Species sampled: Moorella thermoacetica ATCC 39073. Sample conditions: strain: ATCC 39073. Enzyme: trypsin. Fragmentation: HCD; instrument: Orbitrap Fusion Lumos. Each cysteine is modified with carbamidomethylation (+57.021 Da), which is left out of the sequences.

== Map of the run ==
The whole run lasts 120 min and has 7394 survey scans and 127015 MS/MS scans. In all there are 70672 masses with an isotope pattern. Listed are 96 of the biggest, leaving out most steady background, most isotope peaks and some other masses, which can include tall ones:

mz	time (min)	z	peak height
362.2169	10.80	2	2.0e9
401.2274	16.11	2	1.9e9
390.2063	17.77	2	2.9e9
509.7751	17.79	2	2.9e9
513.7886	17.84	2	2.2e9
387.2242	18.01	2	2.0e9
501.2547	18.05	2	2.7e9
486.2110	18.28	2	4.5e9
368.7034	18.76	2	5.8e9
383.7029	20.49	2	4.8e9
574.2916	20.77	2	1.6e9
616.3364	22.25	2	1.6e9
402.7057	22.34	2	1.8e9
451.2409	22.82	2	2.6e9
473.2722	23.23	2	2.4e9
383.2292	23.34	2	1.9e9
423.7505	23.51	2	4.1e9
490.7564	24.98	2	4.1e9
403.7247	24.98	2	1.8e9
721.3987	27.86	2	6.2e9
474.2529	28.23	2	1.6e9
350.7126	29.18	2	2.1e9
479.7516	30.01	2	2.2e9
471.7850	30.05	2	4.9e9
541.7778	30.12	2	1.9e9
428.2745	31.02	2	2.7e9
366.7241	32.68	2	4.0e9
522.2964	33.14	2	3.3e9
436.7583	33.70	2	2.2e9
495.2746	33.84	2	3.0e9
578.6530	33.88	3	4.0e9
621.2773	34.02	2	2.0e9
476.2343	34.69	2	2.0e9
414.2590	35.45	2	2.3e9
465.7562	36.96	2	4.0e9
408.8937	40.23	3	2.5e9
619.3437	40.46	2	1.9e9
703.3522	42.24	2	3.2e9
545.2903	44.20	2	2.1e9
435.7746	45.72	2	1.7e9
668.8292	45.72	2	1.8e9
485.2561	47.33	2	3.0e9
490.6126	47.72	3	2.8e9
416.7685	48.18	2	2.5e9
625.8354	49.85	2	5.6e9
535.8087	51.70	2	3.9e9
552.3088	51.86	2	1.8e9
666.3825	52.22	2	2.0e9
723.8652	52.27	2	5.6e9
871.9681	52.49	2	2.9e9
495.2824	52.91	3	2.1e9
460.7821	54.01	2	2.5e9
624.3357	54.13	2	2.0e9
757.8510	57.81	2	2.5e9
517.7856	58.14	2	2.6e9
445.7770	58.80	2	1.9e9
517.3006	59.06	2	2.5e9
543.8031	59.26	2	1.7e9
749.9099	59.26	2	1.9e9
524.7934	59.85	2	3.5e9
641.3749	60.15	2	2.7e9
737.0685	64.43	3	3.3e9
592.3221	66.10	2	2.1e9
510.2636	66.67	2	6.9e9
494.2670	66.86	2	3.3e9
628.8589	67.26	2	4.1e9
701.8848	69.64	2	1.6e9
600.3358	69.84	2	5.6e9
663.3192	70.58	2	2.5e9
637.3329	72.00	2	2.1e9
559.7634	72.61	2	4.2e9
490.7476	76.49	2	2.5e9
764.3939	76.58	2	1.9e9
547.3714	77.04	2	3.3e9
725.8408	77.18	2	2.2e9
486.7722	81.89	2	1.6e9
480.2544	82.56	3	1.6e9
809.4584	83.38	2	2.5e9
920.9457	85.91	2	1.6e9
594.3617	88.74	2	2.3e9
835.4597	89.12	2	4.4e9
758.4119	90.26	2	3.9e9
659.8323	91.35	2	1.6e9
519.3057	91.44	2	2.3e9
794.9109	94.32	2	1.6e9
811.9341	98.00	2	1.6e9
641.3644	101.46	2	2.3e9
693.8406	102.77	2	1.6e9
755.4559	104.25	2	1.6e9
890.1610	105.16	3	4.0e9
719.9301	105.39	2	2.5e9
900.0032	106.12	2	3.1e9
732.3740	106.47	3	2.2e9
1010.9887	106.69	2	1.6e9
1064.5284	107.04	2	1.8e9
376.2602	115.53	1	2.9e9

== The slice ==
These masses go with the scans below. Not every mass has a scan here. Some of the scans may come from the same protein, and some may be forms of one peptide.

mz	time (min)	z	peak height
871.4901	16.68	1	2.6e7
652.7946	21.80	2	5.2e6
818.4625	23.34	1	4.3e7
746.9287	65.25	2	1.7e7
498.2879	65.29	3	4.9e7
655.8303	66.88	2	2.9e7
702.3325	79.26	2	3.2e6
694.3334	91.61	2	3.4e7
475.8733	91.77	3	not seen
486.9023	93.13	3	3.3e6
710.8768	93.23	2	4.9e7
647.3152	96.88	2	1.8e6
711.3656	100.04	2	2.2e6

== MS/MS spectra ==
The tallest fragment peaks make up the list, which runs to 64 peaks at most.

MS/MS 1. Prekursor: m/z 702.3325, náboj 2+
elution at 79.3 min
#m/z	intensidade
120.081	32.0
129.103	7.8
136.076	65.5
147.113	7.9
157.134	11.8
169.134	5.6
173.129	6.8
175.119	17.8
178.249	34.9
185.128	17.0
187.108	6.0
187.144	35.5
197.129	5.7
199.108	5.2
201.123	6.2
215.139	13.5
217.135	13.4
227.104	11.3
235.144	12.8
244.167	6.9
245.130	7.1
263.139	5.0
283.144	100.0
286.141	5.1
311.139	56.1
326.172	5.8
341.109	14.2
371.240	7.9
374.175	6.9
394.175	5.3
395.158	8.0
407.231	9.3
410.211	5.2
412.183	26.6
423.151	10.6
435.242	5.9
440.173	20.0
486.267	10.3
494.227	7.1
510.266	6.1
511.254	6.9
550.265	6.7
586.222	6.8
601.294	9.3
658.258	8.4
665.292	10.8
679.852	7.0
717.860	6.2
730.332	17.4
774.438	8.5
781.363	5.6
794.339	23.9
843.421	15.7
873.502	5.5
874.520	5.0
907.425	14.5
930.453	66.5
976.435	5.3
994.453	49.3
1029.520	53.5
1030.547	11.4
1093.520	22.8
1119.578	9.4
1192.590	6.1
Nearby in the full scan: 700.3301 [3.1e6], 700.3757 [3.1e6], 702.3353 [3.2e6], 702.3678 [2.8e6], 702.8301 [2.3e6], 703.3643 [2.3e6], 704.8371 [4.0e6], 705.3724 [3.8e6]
Suggested sequence: FYVSLEDDLM[Oxidation]R
Estimated probability: 0.99
Protein: Protein translocase subunit SecA (secA, Q2RLX5)
Explained peaks:
175.119  y1
435.242  y3
550.265  y4
665.292  y5
794.339  y6
907.425  y7
994.453  y8
1093.520  y9
311.139  b2
410.211  b3
371.240  y3-CH4SO
486.267  y4-CH4SO
601.294  y5-CH4SO
843.421  y7-CH4SO
930.453  y8-CH4SO
976.435  y8-H2O
1029.520  y9-CH4SO
1192.590  y10-CH4SO
283.144  a2
173.129  SL-CO internal
187.108  VS internal
201.123  SL internal
235.144  YV-CO internal
263.139  YV internal
120.081  F immonium
136.076  Y immonium

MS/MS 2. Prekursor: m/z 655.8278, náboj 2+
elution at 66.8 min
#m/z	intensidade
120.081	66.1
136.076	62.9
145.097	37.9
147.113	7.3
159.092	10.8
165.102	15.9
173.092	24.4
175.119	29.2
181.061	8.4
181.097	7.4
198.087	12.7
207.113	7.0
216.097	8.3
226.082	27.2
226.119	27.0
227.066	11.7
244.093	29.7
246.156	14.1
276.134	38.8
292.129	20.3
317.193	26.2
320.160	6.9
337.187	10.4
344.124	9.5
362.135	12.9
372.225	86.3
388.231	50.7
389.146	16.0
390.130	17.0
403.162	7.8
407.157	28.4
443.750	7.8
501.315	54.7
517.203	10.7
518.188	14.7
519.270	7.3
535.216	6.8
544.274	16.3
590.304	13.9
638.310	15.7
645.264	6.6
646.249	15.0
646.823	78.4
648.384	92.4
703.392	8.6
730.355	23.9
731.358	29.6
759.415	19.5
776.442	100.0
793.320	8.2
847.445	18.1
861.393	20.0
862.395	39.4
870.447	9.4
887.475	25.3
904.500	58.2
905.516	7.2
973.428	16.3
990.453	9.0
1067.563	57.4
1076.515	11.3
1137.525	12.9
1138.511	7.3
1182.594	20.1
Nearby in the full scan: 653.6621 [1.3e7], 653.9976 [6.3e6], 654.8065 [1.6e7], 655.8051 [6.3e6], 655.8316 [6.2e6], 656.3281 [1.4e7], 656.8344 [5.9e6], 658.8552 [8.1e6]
Suggested sequence: QDYQQFLAAAR
Estimated probability: 0.99
Protein: Protein translocase subunit SecA (secA, Q2RLX5)
Explained peaks:
175.119  y1
246.156  y2
317.193  y3
388.231  y4
501.315  y5
648.384  y6
776.442  y7
904.500  y8
1067.563  y9
1182.594  y10
244.093  b2
407.157  b3
535.216  b4
759.415  y7-NH3
887.475  y8-NH3
226.082  b2-H2O
227.066  b2-NH3
389.146  b3-H2O
390.130  b3-NH3
517.203  b4-H2O
518.188  b4-NH3
645.264  b5-H2O
646.249  b5-NH3
793.320  b6-NH3
216.097  a2
646.823  precursor-H2O++
276.134  QF internal
292.129  YQ internal
120.081  F immonium
136.076  Y immonium
Probably mixed in: TAFQMWGDPQK (2+), giving y1 147.113, b2 173.092, b3 320.160, y3 372.225, y5 544.274, y6 730.355, y7 861.393

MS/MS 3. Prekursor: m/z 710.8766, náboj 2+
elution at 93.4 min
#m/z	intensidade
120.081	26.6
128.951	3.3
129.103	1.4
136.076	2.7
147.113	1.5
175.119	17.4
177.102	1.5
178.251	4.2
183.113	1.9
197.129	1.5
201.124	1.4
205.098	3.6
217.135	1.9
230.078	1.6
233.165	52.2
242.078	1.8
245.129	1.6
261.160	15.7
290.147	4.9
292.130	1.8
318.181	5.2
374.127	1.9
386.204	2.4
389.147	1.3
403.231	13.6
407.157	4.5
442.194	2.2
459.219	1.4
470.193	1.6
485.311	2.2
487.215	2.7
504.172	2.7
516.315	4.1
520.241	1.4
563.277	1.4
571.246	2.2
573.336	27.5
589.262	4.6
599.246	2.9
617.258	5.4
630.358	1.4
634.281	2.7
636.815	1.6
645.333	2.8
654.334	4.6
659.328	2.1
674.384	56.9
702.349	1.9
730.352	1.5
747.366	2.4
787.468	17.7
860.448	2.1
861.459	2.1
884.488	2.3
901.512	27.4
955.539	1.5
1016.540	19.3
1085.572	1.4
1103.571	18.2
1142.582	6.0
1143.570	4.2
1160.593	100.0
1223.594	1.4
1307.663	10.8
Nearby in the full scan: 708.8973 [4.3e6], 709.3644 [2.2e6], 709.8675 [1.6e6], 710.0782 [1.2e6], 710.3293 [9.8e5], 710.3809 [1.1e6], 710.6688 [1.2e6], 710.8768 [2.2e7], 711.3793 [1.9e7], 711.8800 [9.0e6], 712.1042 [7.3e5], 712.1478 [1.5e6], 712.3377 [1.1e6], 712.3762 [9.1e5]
Suggested sequence: LFGSDNLTGILDR
Estimated probability: 0.99
Protein: Protein translocase subunit SecA (secA, Q2RLX5)
Explained peaks:
175.119  y1
290.147  y2
403.231  y3
516.315  y4
573.336  y5
674.384  y6
787.468  y7
901.512  y8
1016.540  y9
1103.571  y10
1160.593  y11
1307.663  y12
654.334  y12++
261.160  b2
318.181  b3
520.241  b5
634.281  b6
747.366  b7
386.204  y3-NH3
884.488  y8-NH3
1142.582  y11-H2O
1143.570  y11-NH3
645.333  y12-H2O++
617.258  b6-NH3
233.165  a2
177.102  FG-CO internal
205.098  FG internal
230.078  DN internal
292.130  FGS internal
407.157  FGSD internal
120.081  F immonium

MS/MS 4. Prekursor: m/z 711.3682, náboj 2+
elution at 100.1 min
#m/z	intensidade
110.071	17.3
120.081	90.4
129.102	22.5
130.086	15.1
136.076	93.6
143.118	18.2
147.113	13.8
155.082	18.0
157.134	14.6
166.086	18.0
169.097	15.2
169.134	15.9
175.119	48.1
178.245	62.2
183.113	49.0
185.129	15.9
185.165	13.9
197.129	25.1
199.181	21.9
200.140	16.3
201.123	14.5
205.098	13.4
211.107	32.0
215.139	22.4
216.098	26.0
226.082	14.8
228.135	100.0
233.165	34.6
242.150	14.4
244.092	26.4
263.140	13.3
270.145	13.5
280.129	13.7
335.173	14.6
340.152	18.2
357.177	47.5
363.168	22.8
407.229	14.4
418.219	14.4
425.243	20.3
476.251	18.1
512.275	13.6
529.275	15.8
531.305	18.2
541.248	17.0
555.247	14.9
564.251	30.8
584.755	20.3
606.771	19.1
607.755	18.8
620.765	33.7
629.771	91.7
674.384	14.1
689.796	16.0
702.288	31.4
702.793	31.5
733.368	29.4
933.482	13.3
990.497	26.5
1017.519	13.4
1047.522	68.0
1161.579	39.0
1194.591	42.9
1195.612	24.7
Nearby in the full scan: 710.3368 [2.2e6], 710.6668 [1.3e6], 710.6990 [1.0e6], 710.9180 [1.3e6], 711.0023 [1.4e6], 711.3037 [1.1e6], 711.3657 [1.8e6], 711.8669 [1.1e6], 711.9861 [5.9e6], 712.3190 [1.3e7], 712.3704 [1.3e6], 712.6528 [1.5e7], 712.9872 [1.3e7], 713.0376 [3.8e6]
Against scan 3, this peptide measures about 0.98 Da heavier. Recurring here: scan 3's y1 and y6. Moved by the same mass: scan 3's y9 to 1017.519, y11 to 1161.579.
Suggested sequence: LFGSDN[Deamidated]LTGILDR
Estimated probability: 0.50
Protein: Protein translocase subunit SecA (secA, Q2RLX5), if the peptide is right
Explained peaks:
175.119  y1
674.384  y6
1017.519  y9
1161.579  y11
233.165  a2
120.081  F immonium

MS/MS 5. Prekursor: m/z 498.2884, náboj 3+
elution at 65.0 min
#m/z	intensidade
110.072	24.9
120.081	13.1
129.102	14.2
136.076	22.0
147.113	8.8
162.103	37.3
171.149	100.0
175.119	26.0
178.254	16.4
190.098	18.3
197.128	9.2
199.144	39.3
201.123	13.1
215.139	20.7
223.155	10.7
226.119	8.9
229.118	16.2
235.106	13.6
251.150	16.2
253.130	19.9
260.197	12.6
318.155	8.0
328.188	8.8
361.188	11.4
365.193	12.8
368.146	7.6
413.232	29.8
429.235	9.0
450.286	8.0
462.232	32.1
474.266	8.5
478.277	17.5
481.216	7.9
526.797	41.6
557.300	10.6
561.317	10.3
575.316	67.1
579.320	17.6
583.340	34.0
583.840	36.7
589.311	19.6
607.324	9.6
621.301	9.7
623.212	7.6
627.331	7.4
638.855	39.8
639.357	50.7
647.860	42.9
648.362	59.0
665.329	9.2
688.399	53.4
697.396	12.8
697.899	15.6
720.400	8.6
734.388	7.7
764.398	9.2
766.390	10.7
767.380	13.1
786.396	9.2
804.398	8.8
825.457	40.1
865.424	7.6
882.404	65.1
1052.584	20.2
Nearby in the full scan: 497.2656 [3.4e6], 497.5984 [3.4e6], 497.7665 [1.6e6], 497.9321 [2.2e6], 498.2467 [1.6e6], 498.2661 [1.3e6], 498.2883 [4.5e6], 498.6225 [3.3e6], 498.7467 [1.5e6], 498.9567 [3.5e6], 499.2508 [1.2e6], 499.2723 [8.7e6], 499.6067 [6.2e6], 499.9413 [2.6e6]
Suggested sequence: VVELGGLHIIGTER
Estimated probability: 0.99
Protein: Protein translocase subunit SecA (secA, Q2RLX5)
Explained peaks:
175.119  y1
462.232  y4
575.316  y5
688.399  y6
825.457  y7
413.232  y7++
1052.584  y10
526.797  y10++
583.340  y11++
647.860  y12++
697.396  y13++
199.144  b2
328.188  b3
557.300  y5-H2O
638.855  y12-H2O++
171.149  a2
201.123  VE-CO internal
223.155  LH-CO internal
229.118  VE internal
251.150  LH internal
365.193  GGLH internal
110.072  H immonium
583.840  y11++ isotope
639.357  y12-H2O++ isotope
648.362  y12++ isotope
697.899  y13++ isotope

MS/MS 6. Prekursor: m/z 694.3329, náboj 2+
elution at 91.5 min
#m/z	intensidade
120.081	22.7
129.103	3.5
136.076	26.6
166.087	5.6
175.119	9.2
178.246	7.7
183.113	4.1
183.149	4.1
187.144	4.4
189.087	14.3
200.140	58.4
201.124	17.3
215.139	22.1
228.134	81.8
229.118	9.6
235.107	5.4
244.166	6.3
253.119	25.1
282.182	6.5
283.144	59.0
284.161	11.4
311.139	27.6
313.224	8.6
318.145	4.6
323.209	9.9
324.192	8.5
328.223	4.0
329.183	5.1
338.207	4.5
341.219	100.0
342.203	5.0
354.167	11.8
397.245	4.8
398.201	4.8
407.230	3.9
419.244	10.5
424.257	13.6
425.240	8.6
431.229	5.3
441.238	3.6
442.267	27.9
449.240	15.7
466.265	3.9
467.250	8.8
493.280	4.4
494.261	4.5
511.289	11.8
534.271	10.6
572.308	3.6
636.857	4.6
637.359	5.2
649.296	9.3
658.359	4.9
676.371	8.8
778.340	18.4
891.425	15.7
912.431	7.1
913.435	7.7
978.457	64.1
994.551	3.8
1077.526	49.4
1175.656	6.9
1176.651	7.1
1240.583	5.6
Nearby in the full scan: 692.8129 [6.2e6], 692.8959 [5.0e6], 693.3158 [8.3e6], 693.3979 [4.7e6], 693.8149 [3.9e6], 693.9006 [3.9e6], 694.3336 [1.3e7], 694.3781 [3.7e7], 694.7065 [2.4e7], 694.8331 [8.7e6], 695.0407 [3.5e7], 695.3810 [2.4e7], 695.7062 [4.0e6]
Relative to scan 1, the neutral mass is about 16.00 Da lighter. Recurring here: scan 1's b2 and y1. Shifted by that mass: scan 1's y3 to 419.244, y4 to 534.271, y5 to 649.296, y6 to 778.340, y7 to 891.425.
Suggested sequence: FYVSLEDDLMR
Estimated probability: 0.99
Protein: Protein translocase subunit SecA (secA, Q2RLX5)
Explained peaks:
175.119  y1
419.244  y3
534.271  y4
649.296  y5
778.340  y6
891.425  y7
978.457  y8
1077.526  y9
1240.583  y10
311.139  b2
283.144  a2
120.081  F immonium
136.076  Y immonium

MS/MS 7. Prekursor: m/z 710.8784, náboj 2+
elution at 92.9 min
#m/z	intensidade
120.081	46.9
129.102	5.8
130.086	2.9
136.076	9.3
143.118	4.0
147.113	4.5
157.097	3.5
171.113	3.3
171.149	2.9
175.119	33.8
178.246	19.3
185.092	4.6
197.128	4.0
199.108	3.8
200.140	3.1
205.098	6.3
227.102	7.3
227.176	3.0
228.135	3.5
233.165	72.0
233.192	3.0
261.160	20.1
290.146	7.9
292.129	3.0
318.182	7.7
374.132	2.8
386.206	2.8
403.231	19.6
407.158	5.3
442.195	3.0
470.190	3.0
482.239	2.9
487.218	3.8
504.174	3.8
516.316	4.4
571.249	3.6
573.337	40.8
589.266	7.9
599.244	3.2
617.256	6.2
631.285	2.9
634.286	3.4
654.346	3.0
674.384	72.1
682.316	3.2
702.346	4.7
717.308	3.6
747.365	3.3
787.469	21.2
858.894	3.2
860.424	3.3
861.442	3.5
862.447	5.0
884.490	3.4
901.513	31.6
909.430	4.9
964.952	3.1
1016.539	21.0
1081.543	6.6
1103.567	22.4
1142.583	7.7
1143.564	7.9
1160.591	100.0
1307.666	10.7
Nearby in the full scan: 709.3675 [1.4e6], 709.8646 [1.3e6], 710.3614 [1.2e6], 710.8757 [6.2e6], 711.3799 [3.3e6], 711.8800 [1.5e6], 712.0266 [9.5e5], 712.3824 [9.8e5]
Same precursor as scan 3. Recurring here: that scan's y5, y6, y7, y8, y9, y10, y11 and y12.
Suggested sequence: LFGSDNLTGILDR
Estimated probability: 0.99
Protein: Protein translocase subunit SecA (secA, Q2RLX5)
Explained peaks:
175.119  y1
290.146  y2
403.231  y3
516.316  y4
573.337  y5
674.384  y6
787.469  y7
901.513  y8
1016.539  y9
1103.567  y10
1160.591  y11
1307.666  y12
261.160  b2
318.182  b3
634.286  b6
747.365  b7
386.206  y3-NH3
884.490  y8-NH3
1142.583  y11-H2O
1143.564  y11-NH3
617.256  b6-NH3
233.165  a2
143.118  GI-CO internal
171.113  GI internal
200.140  NL-CO internal
205.098  FG internal
227.176  IL internal
228.135  NL internal
292.129  FGS internal
374.132  GSDN internal
407.158  FGSD internal
120.081  F immonium

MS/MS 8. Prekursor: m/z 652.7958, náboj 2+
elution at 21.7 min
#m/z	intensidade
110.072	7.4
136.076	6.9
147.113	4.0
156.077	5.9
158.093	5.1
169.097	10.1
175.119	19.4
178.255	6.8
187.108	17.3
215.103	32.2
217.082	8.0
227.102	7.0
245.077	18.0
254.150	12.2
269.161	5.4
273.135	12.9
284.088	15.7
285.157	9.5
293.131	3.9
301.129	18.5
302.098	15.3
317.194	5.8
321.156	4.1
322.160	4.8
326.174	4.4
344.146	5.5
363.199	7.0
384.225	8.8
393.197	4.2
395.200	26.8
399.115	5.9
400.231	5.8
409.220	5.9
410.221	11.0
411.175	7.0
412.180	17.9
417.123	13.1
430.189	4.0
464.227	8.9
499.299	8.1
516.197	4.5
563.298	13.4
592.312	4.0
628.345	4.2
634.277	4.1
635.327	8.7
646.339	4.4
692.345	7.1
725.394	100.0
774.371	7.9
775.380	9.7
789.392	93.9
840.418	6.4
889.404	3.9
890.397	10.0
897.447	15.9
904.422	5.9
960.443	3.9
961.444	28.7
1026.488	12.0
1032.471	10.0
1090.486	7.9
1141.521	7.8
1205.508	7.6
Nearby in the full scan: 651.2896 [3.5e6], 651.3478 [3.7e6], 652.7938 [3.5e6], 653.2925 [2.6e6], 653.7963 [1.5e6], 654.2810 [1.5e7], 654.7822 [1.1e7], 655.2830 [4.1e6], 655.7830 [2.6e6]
Suggested sequence: VDEGDPEVM[Oxidation]AAR
Estimated probability: 0.99
Protein: Protein translocase subunit SecA (secA, Q2RLX5)
Explained peaks:
175.119  y1
317.194  y3
464.227  y4
563.298  y5
692.345  y6
789.392  y7
395.200  y7++
904.422  y8
961.444  y9
1090.486  y10
1205.508  y11
215.103  b2
344.146  b3
516.197  b5
158.093  y1-NH3
400.231  y4-CH4SO
499.299  y5-CH4SO
628.345  y6-CH4SO
725.394  y7-CH4SO
363.199  y7-CH4SO++
840.418  y8-CH4SO
897.447  y9-CH4SO
1026.488  y10-CH4SO
1141.521  y11-CH4SO
187.108  a2
284.088  DEG-H2O internal
302.098  DEG internal
326.174  PEV internal
417.123  DEGD internal

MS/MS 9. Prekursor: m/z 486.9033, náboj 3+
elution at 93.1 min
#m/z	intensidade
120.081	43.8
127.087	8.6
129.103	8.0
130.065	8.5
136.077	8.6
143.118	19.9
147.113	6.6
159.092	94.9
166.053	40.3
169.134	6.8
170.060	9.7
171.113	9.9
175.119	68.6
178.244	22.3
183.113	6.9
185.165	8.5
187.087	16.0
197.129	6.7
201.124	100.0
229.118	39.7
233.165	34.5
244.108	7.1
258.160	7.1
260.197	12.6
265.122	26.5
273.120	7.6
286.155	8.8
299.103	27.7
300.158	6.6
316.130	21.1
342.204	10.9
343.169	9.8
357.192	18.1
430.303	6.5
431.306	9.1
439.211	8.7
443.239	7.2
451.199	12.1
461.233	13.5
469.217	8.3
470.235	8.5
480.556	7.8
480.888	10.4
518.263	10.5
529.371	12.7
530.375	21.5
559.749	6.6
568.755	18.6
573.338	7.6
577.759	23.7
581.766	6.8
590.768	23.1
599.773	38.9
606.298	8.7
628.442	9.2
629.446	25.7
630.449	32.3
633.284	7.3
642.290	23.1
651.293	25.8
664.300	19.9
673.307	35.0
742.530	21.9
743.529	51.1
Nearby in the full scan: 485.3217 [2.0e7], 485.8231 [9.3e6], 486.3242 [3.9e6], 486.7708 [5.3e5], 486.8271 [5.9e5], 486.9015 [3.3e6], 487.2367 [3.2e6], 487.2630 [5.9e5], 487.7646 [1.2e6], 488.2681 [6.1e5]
Suggested sequence: LFGSDNLTGILDR, carrying a calcium ion in place of two protons (+37.947 Da) at an undetermined site
Estimated probability: 0.35
Protein: Protein translocase subunit SecA (secA, Q2RLX5), if the peptide is right
Explained peaks:
175.119  y1
573.338  y5
599.773  y11++
673.307  y12++
273.120  y2-NH3
590.768  y11-H2O++
664.300  y12-H2O++
233.165  a2
342.204  ILD internal
120.081  F immonium

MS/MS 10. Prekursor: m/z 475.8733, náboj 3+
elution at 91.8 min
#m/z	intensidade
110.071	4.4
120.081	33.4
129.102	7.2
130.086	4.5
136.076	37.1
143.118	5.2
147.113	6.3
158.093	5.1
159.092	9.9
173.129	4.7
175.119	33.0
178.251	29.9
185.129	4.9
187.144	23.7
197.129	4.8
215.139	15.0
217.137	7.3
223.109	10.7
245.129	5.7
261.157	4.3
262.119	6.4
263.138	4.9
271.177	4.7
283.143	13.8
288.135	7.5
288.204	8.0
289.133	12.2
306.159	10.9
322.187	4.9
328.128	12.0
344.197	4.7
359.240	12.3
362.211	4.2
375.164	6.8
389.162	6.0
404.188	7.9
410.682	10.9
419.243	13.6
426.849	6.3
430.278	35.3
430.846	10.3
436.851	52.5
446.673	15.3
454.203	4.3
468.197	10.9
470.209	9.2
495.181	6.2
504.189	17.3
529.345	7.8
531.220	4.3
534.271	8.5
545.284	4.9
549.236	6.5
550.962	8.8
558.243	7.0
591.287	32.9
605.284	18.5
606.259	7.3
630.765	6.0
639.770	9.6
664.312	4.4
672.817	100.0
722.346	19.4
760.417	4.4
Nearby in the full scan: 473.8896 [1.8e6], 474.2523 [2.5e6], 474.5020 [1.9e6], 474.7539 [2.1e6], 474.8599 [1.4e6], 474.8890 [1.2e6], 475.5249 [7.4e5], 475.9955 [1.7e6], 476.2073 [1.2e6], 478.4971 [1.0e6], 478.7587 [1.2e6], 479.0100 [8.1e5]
Compared with scan 6, this peptide measures about 37.95 Da heavier. Recurring here: that scan's y1, y3 and y4.
Suggested sequence: FYVSLEDDLMR + a calcium ion in place of two protons (+37.947 Da) (site open)
Estimated probability: 0.90
Protein: Protein translocase subunit SecA (secA, Q2RLX5)
Explained peaks:
175.119  y1
306.159  y2
419.243  y3
534.271  y4
558.243  y9++
639.770  y10++
426.849  y10+++
158.093  y1-NH3
289.133  y2-NH3
549.236  y9-H2O++
630.765  y10-H2O++
283.143  a2
120.081  F immonium
136.076  Y immonium

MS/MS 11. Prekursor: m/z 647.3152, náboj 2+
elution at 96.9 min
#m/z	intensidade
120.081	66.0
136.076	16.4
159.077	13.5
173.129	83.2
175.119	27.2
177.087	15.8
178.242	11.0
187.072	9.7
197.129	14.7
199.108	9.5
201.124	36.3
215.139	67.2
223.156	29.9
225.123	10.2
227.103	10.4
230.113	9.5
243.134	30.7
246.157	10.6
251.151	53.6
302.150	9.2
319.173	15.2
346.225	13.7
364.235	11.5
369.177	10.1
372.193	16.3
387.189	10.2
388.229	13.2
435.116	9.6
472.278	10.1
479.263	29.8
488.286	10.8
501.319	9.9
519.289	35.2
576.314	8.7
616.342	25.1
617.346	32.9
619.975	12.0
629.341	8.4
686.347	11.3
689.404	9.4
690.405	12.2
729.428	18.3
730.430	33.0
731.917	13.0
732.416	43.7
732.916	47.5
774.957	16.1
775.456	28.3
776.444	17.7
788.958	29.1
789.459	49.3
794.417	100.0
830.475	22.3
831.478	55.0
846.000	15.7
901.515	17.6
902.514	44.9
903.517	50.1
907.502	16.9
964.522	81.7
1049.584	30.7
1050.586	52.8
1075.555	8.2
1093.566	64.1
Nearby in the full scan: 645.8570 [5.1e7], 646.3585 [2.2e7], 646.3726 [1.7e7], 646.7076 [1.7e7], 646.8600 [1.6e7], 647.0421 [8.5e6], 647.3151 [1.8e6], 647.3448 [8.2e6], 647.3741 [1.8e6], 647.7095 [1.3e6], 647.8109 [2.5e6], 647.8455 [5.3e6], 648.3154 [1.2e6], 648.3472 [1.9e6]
Compared with scan 2, the neutral mass is about 17.03 Da lighter. The peaks in common include that scan's y1, y2, y4, y5 and y7.
Suggested sequence: [Gln->pyro-Glu]-QDYQQFLAAAR
Estimated probability: 0.90
Protein: Protein translocase subunit SecA (secA, Q2RLX5)
Explained peaks:
175.119  y1
246.157  y2
388.229  y4
501.319  y5
776.444  y7
120.081  F immonium
136.076  Y immonium
Probably mixed in: SLEGLFQSLGSR (2+), giving b2 201.124, y3 319.173, b4 387.189, y5 519.289, y7 794.417, y8 907.502, y9 964.522, y10 1093.566

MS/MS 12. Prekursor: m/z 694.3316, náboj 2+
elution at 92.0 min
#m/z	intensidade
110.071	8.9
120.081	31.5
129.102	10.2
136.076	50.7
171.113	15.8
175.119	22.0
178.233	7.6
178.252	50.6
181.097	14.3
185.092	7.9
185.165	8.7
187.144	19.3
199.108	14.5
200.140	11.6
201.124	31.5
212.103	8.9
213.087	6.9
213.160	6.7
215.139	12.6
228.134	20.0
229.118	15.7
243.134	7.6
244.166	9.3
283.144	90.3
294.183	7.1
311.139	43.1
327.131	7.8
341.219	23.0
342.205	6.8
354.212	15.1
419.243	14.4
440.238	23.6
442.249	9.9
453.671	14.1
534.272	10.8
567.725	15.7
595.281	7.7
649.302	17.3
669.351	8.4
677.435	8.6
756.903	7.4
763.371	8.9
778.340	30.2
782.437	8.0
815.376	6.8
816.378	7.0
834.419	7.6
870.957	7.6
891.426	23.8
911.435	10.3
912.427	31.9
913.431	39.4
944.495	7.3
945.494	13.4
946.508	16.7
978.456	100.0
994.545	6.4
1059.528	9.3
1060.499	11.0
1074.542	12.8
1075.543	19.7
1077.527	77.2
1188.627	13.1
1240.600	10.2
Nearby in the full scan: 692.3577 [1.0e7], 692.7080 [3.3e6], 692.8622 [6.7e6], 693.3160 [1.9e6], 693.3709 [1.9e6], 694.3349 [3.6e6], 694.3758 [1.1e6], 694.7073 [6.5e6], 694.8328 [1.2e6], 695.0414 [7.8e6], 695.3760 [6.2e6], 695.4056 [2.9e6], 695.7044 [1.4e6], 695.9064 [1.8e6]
The same precursor as scan 6. The peaks in common include that scan's y3, y4, y5, y6, y7, y8, y9 and y10.
Suggested sequence: FYVSLEDDLMR
Estimated probability: 0.99
Protein: Protein translocase subunit SecA (secA, Q2RLX5)
Explained peaks:
175.119  y1
419.243  y3
534.272  y4
649.302  y5
778.340  y6
891.426  y7
978.456  y8
1077.527  y9
1240.600  y10
311.139  b2
1060.499  y9-NH3
283.144  a2
201.124  SL internal
215.139  LE-CO internal
229.118  DL internal
243.134  LE internal
120.081  F immonium
136.076  Y immonium

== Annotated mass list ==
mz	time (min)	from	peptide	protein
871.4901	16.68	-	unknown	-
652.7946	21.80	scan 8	VDEGDPEVM[Oxidation]AAR	secA
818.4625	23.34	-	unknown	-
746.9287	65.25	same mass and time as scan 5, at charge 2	VVELGGLHIIGTER	secA
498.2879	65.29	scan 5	VVELGGLHIIGTER	secA
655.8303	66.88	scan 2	QDYQQFLAAAR	secA
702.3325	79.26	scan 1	FYVSLEDDLM[Oxidation]R	secA
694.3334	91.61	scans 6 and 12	FYVSLEDDLMR	secA
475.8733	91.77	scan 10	FYVSLEDDLMR with a calcium ion in place of two protons (+37.947 Da) (unlocalised)	secA
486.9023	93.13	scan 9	LFGSDNLTGILDR, carrying a calcium ion in place of two protons (+37.947 Da) at an undetermined site (only a guess)	secA, if the peptide is right
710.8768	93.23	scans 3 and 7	LFGSDNLTGILDR	secA
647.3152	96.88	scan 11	[Gln->pyro-Glu]-QDYQQFLAAAR	secA
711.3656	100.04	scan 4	LFGSDN[Deamidated]LTGILDR (uncertain)	secA, if the peptide is right

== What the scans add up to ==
- Scans 1, 2, 3, 5, 6, 7, 8, 10, 11 and 12: 5 peptides of Protein translocase subunit SecA (secA, Q2RLX5). These scans cover residues 526-548, 558-571 and 596-619 of its 896 residues. Scans 4 and 9 may belong here too.